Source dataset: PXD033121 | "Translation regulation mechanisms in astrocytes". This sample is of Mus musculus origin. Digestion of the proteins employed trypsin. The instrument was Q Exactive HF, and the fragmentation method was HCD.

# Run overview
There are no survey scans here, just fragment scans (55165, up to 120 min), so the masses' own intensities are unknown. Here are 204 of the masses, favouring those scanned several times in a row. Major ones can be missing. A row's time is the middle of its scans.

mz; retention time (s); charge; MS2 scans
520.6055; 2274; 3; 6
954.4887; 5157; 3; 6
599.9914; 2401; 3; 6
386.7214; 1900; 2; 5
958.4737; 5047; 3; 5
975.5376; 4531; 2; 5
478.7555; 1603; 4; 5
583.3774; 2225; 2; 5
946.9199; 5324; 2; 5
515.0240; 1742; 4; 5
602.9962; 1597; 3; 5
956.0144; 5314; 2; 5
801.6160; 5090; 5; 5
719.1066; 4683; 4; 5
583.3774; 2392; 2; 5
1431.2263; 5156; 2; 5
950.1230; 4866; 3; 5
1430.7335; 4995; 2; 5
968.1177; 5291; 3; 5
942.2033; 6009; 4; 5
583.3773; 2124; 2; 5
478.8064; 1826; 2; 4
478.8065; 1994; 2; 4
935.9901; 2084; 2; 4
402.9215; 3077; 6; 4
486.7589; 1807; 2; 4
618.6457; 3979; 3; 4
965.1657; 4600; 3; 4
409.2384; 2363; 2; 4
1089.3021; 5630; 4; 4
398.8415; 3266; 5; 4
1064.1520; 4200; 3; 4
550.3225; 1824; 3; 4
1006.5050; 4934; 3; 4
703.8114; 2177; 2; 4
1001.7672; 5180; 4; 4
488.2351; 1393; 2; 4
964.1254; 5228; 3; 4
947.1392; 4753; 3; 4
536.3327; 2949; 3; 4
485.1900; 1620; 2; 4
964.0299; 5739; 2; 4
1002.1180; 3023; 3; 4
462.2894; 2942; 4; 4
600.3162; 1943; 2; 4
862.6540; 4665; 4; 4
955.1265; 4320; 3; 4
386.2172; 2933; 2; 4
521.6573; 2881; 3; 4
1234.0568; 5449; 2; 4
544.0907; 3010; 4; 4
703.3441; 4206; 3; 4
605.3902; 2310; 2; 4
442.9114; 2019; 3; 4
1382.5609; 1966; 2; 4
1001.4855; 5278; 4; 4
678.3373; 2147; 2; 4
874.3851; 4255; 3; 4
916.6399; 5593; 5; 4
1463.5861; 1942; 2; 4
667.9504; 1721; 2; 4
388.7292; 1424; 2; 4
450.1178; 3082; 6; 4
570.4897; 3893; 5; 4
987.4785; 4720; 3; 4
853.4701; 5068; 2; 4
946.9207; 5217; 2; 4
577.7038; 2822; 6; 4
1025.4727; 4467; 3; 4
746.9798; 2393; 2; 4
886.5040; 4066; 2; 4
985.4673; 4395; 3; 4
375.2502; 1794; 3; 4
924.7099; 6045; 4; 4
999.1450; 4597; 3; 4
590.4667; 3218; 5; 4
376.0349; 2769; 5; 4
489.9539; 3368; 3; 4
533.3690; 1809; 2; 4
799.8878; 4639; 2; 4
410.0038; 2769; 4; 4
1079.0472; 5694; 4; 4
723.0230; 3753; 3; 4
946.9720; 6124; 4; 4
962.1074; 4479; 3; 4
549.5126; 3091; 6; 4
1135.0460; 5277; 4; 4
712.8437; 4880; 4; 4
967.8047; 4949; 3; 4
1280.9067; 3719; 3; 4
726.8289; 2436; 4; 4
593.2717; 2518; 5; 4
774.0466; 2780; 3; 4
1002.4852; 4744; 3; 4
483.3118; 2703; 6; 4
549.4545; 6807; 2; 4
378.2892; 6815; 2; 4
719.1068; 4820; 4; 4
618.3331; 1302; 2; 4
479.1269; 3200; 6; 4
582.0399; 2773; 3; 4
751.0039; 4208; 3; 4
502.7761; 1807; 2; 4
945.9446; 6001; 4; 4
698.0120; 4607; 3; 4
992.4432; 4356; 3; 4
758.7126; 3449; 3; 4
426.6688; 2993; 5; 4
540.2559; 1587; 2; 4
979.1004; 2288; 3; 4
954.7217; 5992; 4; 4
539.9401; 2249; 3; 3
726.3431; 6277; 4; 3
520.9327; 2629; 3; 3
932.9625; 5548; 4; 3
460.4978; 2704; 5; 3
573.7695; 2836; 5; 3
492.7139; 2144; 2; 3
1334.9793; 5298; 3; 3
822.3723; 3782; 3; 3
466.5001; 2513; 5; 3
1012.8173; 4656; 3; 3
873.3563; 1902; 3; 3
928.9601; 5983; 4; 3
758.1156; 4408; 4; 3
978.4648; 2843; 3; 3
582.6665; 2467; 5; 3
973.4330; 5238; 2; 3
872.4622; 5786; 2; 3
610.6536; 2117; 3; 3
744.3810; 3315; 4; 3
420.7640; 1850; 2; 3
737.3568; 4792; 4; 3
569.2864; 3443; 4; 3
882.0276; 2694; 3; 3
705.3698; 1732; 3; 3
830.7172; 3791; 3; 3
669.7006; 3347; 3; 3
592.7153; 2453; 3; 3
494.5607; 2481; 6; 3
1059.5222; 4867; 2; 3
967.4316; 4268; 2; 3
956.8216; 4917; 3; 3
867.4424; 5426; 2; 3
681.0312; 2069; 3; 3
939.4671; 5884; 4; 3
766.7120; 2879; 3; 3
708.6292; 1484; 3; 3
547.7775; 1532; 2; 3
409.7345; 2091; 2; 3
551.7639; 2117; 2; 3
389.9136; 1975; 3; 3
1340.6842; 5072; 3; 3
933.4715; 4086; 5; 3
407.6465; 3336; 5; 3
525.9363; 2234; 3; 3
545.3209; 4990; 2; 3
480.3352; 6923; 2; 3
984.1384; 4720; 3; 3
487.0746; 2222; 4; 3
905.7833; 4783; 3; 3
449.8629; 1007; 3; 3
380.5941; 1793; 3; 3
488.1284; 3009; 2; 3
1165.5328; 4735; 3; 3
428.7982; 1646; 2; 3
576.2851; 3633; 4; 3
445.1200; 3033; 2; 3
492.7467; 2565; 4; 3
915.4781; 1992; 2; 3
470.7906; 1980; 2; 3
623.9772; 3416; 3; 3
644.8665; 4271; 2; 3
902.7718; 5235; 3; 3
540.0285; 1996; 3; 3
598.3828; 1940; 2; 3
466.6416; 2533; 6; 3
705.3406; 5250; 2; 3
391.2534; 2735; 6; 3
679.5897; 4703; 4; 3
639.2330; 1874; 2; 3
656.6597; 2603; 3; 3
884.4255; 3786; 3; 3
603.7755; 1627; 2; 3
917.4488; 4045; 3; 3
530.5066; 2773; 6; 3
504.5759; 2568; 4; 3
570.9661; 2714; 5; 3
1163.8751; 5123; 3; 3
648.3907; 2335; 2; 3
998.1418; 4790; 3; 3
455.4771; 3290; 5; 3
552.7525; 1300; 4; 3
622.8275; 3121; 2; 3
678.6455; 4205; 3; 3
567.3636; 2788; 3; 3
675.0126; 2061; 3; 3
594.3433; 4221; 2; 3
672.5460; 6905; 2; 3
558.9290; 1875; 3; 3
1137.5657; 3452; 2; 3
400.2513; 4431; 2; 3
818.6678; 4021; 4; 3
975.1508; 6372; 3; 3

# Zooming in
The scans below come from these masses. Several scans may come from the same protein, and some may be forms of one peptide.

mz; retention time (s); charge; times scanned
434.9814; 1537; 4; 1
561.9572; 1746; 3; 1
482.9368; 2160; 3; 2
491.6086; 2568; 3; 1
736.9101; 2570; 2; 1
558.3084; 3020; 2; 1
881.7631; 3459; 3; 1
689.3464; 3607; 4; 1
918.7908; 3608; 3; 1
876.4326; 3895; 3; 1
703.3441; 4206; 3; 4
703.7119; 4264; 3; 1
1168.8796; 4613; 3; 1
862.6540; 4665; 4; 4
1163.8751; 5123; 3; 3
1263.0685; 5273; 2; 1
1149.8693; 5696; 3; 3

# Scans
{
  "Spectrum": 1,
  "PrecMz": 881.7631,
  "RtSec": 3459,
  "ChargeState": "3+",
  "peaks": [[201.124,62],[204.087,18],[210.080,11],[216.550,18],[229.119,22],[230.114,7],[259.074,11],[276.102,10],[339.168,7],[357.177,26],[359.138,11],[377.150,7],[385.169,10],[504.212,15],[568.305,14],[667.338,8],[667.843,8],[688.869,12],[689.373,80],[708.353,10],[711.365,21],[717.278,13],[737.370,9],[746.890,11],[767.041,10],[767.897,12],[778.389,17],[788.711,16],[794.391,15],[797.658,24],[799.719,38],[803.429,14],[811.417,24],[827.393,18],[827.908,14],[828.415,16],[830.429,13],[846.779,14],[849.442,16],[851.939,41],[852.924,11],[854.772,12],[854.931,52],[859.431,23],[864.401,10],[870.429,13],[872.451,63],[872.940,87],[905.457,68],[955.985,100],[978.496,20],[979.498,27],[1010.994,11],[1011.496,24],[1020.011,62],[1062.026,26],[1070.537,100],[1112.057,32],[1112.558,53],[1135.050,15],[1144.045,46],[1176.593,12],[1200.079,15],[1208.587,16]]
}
Matched peaks:
1176.59,y10
667.84,y12^2 +AS
711.37,y13^2 +S
767.90,y14^2 +L
811.42,y15^2 +S
854.93,y16^2 +S
905.46,y17^2 +T
955.99,y18^2 +T
1020.01,y19^2 +Q
1070.54,y20^2 +T
1144.05,y21^2 +M[Oxidation]
229.12,b2 +DI
357.18,b3 +Q
504.21,b4 +M[Oxidation]
1010.99,y19-H2O^2
1011.50,y19-NH3^2
1062.03,y20-NH3^2
1112.06,y21-CH4SO^2
1135.05,y21-H2O^2
339.17,b3-H2O
201.12,a2
230.11,TQ internal
276.10,QM[Oxidation] internal
359.14,QM[Oxidation]T-H2O internal
377.15,QM[Oxidation]T internal
1112.56,y21-CH4SO^2 M+1
ID: DIQM[Oxidation]TQTTSSLSASLGDRVTISC[Carbamidomethyl]R - 99%
Source protein: Ig kappa chain V-V region HP R16.7 (P01644)

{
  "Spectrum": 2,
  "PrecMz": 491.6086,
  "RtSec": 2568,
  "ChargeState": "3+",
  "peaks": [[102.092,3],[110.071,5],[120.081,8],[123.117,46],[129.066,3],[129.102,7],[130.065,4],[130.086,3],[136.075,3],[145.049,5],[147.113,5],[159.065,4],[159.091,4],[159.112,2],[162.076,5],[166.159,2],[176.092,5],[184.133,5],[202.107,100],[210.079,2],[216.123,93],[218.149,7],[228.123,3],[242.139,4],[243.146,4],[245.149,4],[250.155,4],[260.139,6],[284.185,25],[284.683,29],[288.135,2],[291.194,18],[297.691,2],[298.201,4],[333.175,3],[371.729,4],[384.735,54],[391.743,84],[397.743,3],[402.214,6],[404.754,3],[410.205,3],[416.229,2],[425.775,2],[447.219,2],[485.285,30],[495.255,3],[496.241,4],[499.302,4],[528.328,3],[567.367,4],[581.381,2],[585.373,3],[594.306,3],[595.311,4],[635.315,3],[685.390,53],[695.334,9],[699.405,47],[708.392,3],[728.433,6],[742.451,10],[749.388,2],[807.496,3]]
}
Matched peaks:
147.11,y1 +K
218.15,y2 +A
333.18,y3 +D
496.24,y4 +Y
595.31,y5 +V
708.39,y6 +L
129.10,y1-H2O
130.09,y1-NH3
410.21,b4-NH3
635.32,b6-NH3
136.08,imm Y
ID: [Delta:H(2)C(2)]-QGKSPQLLVYDAK - 35%; or anything else - 65%
Source protein: Ig kappa chain V-V region MOPC 149 (P01636), if the peptide is right

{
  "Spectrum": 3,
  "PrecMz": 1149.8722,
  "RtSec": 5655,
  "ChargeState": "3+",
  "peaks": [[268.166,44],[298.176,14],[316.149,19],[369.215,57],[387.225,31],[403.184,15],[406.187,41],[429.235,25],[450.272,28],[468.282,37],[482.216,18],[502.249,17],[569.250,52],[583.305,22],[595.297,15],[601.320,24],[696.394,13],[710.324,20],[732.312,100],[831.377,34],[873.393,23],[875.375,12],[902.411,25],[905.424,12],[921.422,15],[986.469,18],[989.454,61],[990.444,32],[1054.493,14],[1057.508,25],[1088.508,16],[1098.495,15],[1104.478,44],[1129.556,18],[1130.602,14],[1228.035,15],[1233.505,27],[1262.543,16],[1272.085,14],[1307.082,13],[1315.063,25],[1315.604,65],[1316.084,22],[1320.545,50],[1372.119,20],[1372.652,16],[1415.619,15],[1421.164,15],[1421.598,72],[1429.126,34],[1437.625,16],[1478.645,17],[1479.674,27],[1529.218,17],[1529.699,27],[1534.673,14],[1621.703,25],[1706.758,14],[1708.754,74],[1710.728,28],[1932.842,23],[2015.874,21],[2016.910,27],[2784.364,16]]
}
Matched peaks:
406.19,y3 +C[Carbamidomethyl]AR
569.25,y4 +Y
732.31,y5 +Y
831.38,y6 +V
902.41,y7 +A
989.45,y8 +S
1104.48,y9 +D
1233.51,y10 +E
1320.55,y11 +S
1421.60,y12 +T
1534.67,y13 +L
1621.70,y14 +S
387.23,b4
268.17,b3-H2O
369.22,b4-H2O
905.42,b17-NH3^2
ID: ATLTADKSSSTAYMELRSLTSEDSAVYYC[Carbamidomethyl]AR - 90%
Source protein: IgM heavy chain VDJ region (X5J5C8)

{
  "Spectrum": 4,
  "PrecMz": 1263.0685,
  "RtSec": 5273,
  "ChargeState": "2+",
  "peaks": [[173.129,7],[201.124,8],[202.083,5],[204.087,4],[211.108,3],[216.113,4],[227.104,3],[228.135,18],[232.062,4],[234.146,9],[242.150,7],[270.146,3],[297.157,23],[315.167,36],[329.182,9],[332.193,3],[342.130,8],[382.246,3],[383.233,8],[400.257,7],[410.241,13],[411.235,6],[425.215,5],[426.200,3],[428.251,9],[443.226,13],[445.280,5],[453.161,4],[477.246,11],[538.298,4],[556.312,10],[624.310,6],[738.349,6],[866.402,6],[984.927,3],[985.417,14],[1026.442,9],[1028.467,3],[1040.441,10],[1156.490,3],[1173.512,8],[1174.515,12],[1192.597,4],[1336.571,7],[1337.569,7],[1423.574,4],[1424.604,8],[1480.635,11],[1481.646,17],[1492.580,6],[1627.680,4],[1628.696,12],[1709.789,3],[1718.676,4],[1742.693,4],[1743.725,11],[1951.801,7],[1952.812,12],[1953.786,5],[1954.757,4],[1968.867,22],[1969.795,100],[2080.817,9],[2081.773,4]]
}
Matched peaks:
1174.52,y9
1337.57,y10 +Y
1424.60,y11 +S
1481.65,y12 +G
1628.70,y13 +F
1743.73,y14 +D
1969.80,y16 +PE
985.42,y16^2
228.14,b2 +IN
315.17,b3 +S
428.25,b4 +L
556.31,b5 +Q
1951.80,y16-H2O
1952.81,y16-NH3
1040.44,y17-H2O^2
211.11,b2-NH3
297.16,b3-H2O
410.24,b4-H2O
538.30,b5-H2O
400.26,a4
173.13,SL-CO internal
201.12,SL internal
202.08,NS internal
227.10,PE internal
242.15,LQ internal
329.18,SLQ internal
342.13,PED internal
443.23,NSLQ internal
ID: INSLQPEDFGSYYC[Carbamidomethyl]QHHYGIP - 99%
Source protein: Ig kappa chain V-V region MOPC 149 (P01636)

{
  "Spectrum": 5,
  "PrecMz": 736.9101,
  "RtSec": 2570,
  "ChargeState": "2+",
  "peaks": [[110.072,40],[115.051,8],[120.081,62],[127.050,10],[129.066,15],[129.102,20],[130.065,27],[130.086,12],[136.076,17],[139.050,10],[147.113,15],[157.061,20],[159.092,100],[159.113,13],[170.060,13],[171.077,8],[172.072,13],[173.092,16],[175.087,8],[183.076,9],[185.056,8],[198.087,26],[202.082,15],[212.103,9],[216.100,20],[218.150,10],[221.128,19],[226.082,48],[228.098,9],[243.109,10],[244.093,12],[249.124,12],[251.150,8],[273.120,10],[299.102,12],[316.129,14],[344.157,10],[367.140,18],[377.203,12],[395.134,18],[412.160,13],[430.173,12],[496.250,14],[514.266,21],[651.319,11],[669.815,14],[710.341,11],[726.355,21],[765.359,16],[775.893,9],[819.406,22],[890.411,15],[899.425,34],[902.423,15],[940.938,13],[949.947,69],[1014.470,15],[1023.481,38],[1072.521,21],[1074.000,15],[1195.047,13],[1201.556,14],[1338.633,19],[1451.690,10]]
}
Matched peaks:
147.11,y1 +K
218.15,y2 +A
496.25,y4 +YD
212.10,b2 +[Delta:H(2)C(2)]-QG
129.10,y1-H2O
130.09,y1-NH3
136.08,imm Y
ID: [Delta:H(2)C(2)]-QGKSPQLLVYDAK - 25%; or anything else - 75%
Source protein: Ig kappa chain V-V region MOPC 149 (P01636), if the peptide is right

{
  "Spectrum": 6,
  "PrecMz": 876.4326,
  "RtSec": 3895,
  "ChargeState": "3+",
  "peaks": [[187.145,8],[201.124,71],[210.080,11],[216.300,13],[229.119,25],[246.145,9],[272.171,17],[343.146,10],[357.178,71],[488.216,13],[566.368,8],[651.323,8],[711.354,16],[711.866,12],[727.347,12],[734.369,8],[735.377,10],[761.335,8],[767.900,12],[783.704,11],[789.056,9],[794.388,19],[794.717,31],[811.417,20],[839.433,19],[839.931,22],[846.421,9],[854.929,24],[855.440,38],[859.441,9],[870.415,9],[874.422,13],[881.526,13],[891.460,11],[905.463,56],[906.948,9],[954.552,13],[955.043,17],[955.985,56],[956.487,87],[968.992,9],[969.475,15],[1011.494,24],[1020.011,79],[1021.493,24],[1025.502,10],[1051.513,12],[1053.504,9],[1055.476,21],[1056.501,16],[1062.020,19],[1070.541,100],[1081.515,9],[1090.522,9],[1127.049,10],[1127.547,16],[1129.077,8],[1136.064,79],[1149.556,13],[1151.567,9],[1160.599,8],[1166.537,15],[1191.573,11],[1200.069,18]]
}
Against scan 1, the neutral mass is about 15.99 Da lighter. The peaks in common include scan 1's y13^2, y14^2, y15^2, y16^2, y17^2, y18^2, y19^2 and y20^2. Moved by the same mass, divided by the ion's charge: that scan's b4 to 488.22, y21^2 to 1136.06.
Matched peaks:
735.38,y6
711.35,y13^2
767.90,y14^2 +L
811.42,y15^2 +S
854.93,y16^2 +S
905.46,y17^2 +T
955.99,y18^2 +T
1020.01,y19^2 +Q
1070.54,y20^2 +T
1136.06,y21^2 +M
1200.07,y22^2 +Q
229.12,b2 +DI
357.18,b3 +Q
488.22,b4 +M
846.42,y16-NH3^2
1011.49,y19-NH3^2
1062.02,y20-NH3^2
1127.05,y21-H2O^2
1127.55,y21-NH3^2
1191.57,y22-NH3^2
201.12,a2
870.42,precursor-H2O^3
956.49,y18^2 M+1
ID: DIQMTQTTSSLSASLGDRVTISC[Carbamidomethyl]R - 90%
Source protein: Ig kappa chain V-V region HP R16.7 (P01644)

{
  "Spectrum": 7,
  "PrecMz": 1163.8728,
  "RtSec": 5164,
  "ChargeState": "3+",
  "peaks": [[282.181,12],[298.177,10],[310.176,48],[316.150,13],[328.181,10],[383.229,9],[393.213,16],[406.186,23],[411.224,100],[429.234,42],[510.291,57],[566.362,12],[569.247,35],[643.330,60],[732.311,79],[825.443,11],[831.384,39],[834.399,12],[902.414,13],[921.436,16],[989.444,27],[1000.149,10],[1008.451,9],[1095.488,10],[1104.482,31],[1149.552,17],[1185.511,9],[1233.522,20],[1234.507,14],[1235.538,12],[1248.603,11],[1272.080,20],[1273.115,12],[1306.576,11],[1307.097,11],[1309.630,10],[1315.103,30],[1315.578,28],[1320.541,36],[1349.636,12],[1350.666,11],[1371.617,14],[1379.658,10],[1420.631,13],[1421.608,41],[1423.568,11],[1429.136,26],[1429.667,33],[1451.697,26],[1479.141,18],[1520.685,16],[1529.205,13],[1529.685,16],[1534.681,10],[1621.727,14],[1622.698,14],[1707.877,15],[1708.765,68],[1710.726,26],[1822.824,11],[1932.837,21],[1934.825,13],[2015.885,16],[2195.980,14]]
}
Matched peaks:
406.19,y3 +C[Carbamidomethyl]AR
569.25,y4 +Y
732.31,y5 +Y
831.38,y6 +V
902.41,y7 +A
989.44,y8 +S
1104.48,y9 +D
1233.52,y10 +E
1320.54,y11 +S
1421.61,y12 +T
1534.68,y13 +L
1621.73,y14 +S
328.18,b3 +[Acetyl]-ATL
429.23,b4 +T
1379.66,b26^2
1429.14,y25-H2O^2
1429.67,y25-NH3^2
310.18,b3-H2O
411.22,b4-H2O
ID: [Acetyl]-ATLTADKSSSTAYMELRSLTSEDSAVYYC[Carbamidomethyl]AR - 40%; or anything else - 60%
Source protein: IgM heavy chain VDJ region (X5J5C8), if the peptide is right

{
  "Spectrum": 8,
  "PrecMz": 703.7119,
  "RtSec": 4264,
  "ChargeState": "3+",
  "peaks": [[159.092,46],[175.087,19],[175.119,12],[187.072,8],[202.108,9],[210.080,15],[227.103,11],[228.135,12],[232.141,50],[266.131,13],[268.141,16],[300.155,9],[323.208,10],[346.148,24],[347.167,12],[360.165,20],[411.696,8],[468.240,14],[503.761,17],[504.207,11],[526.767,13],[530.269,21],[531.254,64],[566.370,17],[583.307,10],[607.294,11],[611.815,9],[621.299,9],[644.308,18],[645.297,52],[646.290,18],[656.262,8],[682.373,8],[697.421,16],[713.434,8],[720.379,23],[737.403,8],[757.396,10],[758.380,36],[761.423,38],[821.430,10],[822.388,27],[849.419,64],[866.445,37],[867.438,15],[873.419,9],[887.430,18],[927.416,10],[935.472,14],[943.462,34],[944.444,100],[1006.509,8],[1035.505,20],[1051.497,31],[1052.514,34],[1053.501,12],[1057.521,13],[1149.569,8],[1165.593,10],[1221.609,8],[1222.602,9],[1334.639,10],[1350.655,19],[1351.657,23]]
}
Matched peaks:
761.42,y7
822.39,b7
411.70,b7^2
935.47,b8 +L
468.24,b8^2
1006.51,b9 +A
503.76,b9^2
697.42,y7-CH4SO
530.27,b10-H2O^2
682.37,precursor-CH4SO^3
ID: RYAIC[Carbamidomethyl]SALAASALPALVM[Oxidation]SK - 60%; or anything else - 40%
Source protein: Large ribosomal subunit protein uL4 (Rpl4, Q9D8E6), if the peptide is right
Probably mixed in: QRPGQGLEWIGEINPSNGR (3+), giving y1 175.12, y2 232.14, y6 644.31, b7 737.40, y7 757.40, b8 866.45

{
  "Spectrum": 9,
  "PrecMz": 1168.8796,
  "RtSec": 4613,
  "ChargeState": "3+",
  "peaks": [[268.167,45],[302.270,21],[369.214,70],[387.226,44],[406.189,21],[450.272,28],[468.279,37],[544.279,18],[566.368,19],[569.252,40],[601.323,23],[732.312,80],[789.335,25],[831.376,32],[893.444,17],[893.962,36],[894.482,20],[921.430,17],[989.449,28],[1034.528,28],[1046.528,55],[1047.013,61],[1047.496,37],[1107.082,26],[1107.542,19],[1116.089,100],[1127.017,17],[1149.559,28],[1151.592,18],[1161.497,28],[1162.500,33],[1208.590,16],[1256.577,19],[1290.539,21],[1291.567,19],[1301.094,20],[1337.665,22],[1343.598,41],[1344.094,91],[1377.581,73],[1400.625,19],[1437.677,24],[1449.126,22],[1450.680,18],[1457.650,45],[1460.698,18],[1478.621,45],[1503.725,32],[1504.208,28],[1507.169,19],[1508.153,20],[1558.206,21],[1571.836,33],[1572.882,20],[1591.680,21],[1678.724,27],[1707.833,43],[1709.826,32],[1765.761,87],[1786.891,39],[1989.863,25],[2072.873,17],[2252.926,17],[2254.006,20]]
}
Matched peaks:
406.19,y3 +C[Carbamidomethyl]AR
569.25,y4 +Y
732.31,y5 +Y
831.38,y6 +V
989.45,y8 +SA
1161.50,y9 +D[Carbamidomethyl]
1290.54,y10 +E
1377.58,y11 +S
1478.62,y12 +T
1591.68,y13 +L
1678.72,y14 +S
387.23,b4
1457.65,y25-H2O^2
268.17,b3-H2O
369.21,b4-H2O
1162.50,y9 M+1
ID: ATLTADKSSSTAYMELRSLTSED[Carbamidomethyl]SAVYYC[Carbamidomethyl]AR - 40%; or anything else - 60%
Source protein: IgM heavy chain VDJ region (X5J5C8), if the peptide is right

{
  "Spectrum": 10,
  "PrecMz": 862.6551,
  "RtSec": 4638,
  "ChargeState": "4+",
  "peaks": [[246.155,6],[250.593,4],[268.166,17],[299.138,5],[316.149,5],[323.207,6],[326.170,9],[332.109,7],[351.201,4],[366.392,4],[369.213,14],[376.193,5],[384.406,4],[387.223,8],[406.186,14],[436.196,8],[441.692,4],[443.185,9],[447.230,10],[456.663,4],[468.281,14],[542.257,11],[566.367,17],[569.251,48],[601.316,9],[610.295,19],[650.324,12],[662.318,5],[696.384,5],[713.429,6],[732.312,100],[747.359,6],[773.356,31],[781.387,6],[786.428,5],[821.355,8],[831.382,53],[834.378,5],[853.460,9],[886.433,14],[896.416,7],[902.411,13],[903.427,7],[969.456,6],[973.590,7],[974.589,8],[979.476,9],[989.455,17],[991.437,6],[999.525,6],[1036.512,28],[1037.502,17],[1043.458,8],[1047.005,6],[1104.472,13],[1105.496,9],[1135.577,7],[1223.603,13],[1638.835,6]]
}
Same neutral mass as scan 3, at another charge, but 17 min earlier. Shared peaks include scan 3's b4, y3, y4, y5, y6, y7, y8 and y9.
Matched peaks:
246.16,y2 +AR
406.19,y3 +C[Carbamidomethyl]
569.25,y4 +Y
732.31,y5 +Y
831.38,y6 +V
902.41,y7 +A
989.46,y8 +S
1104.47,y9 +D
387.22,b4
351.20,b7^2 +ADK
268.17,b3-H2O
369.21,b4-H2O
332.11,SED internal
ID: ATLTADKSSSTAYMELRSLTSEDSAVYYC[Carbamidomethyl]AR - 90%
Source protein: IgM heavy chain VDJ region (X5J5C8)

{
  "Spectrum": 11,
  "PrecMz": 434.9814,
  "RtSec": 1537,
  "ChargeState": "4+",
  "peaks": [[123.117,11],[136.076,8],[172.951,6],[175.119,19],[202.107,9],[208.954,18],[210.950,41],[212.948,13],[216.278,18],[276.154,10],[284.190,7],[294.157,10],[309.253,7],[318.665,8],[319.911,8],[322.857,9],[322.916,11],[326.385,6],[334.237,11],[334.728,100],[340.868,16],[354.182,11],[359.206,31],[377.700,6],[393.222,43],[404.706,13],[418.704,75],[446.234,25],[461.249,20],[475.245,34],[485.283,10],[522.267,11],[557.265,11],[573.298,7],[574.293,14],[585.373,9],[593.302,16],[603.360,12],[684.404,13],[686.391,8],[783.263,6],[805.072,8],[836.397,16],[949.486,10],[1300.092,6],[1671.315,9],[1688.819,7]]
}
Matched peaks:
175.12,y1 +R
359.21,y3 +PS
446.23,y4 +S
574.29,y5 +Q
318.67,b6^2
354.18,b7^2 +A
836.40,b8 +E
418.70,b8^2
949.49,b9 +I
475.25,b9^2
557.27,y5-NH3
573.30,b11-H2O^2
ID: ARVDHGAEIITQSPSR - 99%
Source protein: Microtubule-associated protein 2 (Map2, P20357)

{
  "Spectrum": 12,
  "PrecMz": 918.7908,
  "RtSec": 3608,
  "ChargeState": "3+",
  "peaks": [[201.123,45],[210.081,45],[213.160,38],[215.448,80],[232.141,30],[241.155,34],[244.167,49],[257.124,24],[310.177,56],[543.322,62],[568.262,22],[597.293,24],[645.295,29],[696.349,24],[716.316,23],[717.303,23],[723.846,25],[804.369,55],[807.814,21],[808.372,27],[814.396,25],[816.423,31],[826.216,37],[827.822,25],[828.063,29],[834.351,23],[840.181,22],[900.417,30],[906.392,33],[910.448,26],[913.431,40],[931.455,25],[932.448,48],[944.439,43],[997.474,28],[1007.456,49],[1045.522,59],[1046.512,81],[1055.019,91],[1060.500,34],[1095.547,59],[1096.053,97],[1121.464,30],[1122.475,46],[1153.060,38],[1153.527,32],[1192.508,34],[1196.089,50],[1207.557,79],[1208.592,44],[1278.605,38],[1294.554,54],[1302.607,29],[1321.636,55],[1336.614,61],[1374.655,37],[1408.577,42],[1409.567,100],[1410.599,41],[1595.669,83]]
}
Matched peaks:
244.17,y2 +PK
543.32,y6
816.42,y8 +C[Carbamidomethyl]L
931.46,y9 +D
1060.50,y10 +E
1207.56,y11 +F
1336.61,y12 +E
997.47,y17^2
1095.55,y19^2 +PV
1196.09,y21^2 +SN
201.12,b2 +IS
1045.52,b9
910.45,y16-H2O^2
645.30,b6-NH3
1096.05,y19^2 M+1
ID: ISYSNPVRQPLYEFEDC[Carbamidomethyl]LGGGKPK - 90%
Source protein: Ubiquitin-like modifier-activating enzyme ATG7 (Atg7, Q9D906)

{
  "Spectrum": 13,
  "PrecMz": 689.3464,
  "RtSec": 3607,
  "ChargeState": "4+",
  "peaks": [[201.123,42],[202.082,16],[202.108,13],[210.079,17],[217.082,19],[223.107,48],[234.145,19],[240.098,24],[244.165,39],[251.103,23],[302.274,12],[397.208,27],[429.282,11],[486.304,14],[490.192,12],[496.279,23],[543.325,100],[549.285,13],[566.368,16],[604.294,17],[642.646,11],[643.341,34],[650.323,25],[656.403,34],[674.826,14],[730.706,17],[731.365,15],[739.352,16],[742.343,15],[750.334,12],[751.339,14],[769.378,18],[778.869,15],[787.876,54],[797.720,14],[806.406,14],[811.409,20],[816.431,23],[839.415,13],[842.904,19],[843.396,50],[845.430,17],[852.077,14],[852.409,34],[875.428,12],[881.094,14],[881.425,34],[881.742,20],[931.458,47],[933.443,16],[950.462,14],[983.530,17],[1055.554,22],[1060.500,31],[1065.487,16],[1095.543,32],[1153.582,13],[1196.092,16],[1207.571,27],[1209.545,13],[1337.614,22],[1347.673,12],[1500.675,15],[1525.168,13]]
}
The same neutral mass as scan 12, in a different charge state and at about the same time. Shared peaks include that scan's y2, y6, y8, y9, y10, y11, y19^2 and y21^2.
Matched peaks:
244.17,y2 +PK
429.28,y4 +GK
486.30,y5 +G
543.33,y6 +G
656.40,y7 +L
816.43,y8 +C[Carbamidomethyl]
931.46,y9 +D
1060.50,y10 +E
1207.57,y11 +F
604.29,y11^2
750.33,y13^2 +YE
1095.54,y19^2
730.71,y19^3
1196.09,y21^2 +SN
797.72,y21^3
852.08,y22^3 +Y
881.09,y23^3 +S
201.12,b2 +IS
839.42,b14-NH3^2
852.41,y22^3 M+1
881.43,y23^3 M+1
ID: ISYSNPVRQPLYEFEDC[Carbamidomethyl]LGGGKPK - 99%
Source protein: Ubiquitin-like modifier-activating enzyme ATG7 (Atg7, Q9D906)

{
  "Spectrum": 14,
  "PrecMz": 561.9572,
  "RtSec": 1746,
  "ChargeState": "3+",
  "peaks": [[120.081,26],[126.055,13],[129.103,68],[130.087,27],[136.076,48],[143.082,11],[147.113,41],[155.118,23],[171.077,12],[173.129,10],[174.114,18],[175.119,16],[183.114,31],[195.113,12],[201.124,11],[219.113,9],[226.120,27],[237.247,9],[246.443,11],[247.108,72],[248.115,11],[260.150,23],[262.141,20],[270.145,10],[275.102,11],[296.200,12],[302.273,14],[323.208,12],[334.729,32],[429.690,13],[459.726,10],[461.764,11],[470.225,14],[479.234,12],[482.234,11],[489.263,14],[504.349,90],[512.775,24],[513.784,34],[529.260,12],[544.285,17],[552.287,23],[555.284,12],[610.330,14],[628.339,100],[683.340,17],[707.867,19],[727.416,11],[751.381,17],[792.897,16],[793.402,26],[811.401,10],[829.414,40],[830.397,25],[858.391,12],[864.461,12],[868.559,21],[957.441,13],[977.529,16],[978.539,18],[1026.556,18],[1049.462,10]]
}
Matched peaks:
147.11,y1 +K
628.34,y7
727.42,y8 +V
864.46,y9 +H
707.87,y14^2
751.38,y15^2 +S
183.11,b2 +[Delta:H(2)C(2)]-VG
270.15,b3 +S
683.34,b7
479.23,b9^2 +HH
129.10,y1-H2O
130.09,y1-NH3
470.23,b9-H2O^2
155.12,a2
482.23,PGGGNV internal
ID: [Delta:H(2)C(2)]-VGSLDNAHHVPGGGNVK - 35%; or anything else - 65%
Source protein: Microtubule-associated protein 2 (Map2, P20357), if the peptide is right

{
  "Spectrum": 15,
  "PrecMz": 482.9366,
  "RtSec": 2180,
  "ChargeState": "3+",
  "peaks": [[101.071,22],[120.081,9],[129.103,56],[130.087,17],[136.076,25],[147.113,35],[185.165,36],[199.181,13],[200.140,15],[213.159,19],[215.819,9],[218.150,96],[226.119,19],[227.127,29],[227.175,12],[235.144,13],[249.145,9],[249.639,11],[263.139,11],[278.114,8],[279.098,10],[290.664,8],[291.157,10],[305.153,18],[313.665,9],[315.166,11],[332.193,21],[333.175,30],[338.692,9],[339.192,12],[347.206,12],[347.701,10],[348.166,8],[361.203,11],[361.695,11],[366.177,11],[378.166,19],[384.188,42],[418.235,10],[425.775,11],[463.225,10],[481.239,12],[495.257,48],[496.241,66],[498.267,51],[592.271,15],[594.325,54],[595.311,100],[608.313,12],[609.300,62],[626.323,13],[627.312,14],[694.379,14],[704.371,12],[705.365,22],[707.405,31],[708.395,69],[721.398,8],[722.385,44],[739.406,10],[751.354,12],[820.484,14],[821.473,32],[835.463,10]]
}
Matched peaks:
147.11,y1 +K
218.15,y2 +A
333.18,y3 +D
496.24,y4 +Y
595.31,y5 +V
708.40,y6 +L
821.47,y7 +L
498.27,b5
249.64,b5^2
626.32,b6 +Q
313.67,b6^2
739.41,b7 +L
129.10,y1-H2O
130.09,y1-NH3
200.14,y2-H2O
315.17,y3-H2O
384.19,b4-NH3
481.24,b5-NH3
608.31,b6-H2O
609.30,b6-NH3
305.15,b6-NH3^2
721.40,b7-H2O
722.39,b7-NH3
361.20,b7-H2O^2
361.70,b7-NH3^2
835.46,b8-NH3
418.24,b8-NH3^2
101.07,a1
185.17,LV-CO internal
199.18,LL-CO internal
213.16,LV internal
226.12,PQ internal
227.18,LL internal
235.14,VY-CO internal
263.14,VY internal
279.10,YD internal
378.17,VYD internal
136.08,imm Y
ID: QGKSPQLLVYDAK - 99%
Source protein: Ig kappa chain V-V region MOPC 149 (P01636)

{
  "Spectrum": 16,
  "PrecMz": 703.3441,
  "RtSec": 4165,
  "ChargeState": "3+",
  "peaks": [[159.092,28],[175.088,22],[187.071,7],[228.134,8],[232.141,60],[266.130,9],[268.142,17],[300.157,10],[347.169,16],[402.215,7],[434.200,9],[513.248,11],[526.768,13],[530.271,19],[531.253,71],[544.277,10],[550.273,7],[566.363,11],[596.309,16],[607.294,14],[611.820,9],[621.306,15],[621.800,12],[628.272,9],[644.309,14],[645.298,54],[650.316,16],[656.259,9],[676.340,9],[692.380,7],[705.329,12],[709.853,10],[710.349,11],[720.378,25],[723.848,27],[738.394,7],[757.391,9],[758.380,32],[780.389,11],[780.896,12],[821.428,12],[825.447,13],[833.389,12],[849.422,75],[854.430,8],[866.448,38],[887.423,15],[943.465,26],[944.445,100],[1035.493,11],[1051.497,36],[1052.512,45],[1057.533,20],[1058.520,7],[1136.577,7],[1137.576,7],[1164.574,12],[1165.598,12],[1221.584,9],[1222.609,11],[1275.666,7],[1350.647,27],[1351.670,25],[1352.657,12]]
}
Matched peaks: none made
ID: unassigned

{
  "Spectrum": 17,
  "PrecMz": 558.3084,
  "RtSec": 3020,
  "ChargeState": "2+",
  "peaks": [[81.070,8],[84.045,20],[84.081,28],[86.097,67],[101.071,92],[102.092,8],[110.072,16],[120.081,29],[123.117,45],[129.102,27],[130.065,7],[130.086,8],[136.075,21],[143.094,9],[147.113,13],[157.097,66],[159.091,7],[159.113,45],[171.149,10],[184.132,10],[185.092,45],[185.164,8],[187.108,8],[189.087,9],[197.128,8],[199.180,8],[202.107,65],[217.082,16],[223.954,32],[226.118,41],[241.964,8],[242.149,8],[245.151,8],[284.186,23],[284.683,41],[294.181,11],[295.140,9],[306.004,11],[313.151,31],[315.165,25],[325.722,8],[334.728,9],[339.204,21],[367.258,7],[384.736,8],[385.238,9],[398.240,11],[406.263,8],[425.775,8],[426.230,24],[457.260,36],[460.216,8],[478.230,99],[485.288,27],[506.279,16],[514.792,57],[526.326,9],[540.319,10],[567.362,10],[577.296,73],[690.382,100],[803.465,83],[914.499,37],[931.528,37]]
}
Matched peaks:
147.11,y1 +K
315.17,y3 +D[Dehydrated]A
478.23,y4 +Y
577.30,y5 +V
690.38,y6 +L
803.47,y7 +L
931.53,y8 +Q
514.79,y9^2 +P
185.09,b2 +SP
313.15,b3 +Q
426.23,b4 +L
129.10,y1-H2O
130.09,y1-NH3
460.22,y4-H2O
914.50,y8-NH3
457.26,y8-H2O^2
506.28,y9-NH3^2
295.14,b3-H2O
157.10,a2
398.24,a4
226.12,PQ internal
242.15,QL internal
339.20,PQL internal
84.05,imm Q-NH3
84.08,imm K-NH3
86.10,imm L/I
101.07,imm Q
136.08,imm Y
ID: SPQLLVYD[Dehydrated]AK - 90%
Source protein: Ig kappa chain V-V region MOPC 149 (P01636)

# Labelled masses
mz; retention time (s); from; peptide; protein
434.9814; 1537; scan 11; ARVDHGAEIITQSPSR; Map2
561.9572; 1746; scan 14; [Delta:H(2)C(2)]-VGSLDNAHHVPGGGNVK (only a guess); Map2, if the peptide is right
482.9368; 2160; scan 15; QGKSPQLLVYDAK; Ig kappa chain V-V region MOPC 149 (P01636)
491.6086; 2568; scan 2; [Delta:H(2)C(2)]-QGKSPQLLVYDAK (only a guess); Ig kappa chain V-V region MOPC 149 (P01636), if the peptide is right
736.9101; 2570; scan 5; [Delta:H(2)C(2)]-QGKSPQLLVYDAK (only a guess); Ig kappa chain V-V region MOPC 149 (P01636), if the peptide is right
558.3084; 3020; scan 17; SPQLLVYD[Dehydrated]AK; Ig kappa chain V-V region MOPC 149 (P01636)
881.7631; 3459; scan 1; DIQM[Oxidation]TQTTSSLSASLGDRVTISC[Carbamidomethyl]R; Ig kappa chain V-V region HP R16.7 (P01644)
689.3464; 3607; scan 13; ISYSNPVRQPLYEFEDC[Carbamidomethyl]LGGGKPK; Atg7
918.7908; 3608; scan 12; ISYSNPVRQPLYEFEDC[Carbamidomethyl]LGGGKPK; Atg7
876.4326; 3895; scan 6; DIQMTQTTSSLSASLGDRVTISC[Carbamidomethyl]R; Ig kappa chain V-V region HP R16.7 (P01644)
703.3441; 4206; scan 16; unlabelled; -
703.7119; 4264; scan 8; RYAIC[Carbamidomethyl]SALAASALPALVM[Oxidation]SK (uncertain); Rpl4, if the peptide is right
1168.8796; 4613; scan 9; ATLTADKSSSTAYMELRSLTSED[Carbamidomethyl]SAVYYC[Carbamidomethyl]AR (only a guess); IgM heavy chain VDJ region (X5J5C8), if the peptide is right
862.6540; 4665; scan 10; ATLTADKSSSTAYMELRSLTSEDSAVYYC[Carbamidomethyl]AR; IgM heavy chain VDJ region (X5J5C8)
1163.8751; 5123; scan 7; [Acetyl]-ATLTADKSSSTAYMELRSLTSEDSAVYYC[Carbamidomethyl]AR (only a guess); IgM heavy chain VDJ region (X5J5C8), if the peptide is right
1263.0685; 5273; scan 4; INSLQPEDFGSYYC[Carbamidomethyl]QHHYGIP; Ig kappa chain V-V region MOPC 149 (P01636)
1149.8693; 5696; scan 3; ATLTADKSSSTAYMELRSLTSEDSAVYYC[Carbamidomethyl]AR; IgM heavy chain VDJ region (X5J5C8)

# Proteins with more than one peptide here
- Scans 4, 15 and 17: 3 peptides of Ig kappa chain V-V region MOPC 149 (P01636). These scans cover residues 40-52 and 75-95 of its 108 residues. Scans 2 and 5 may belong here too.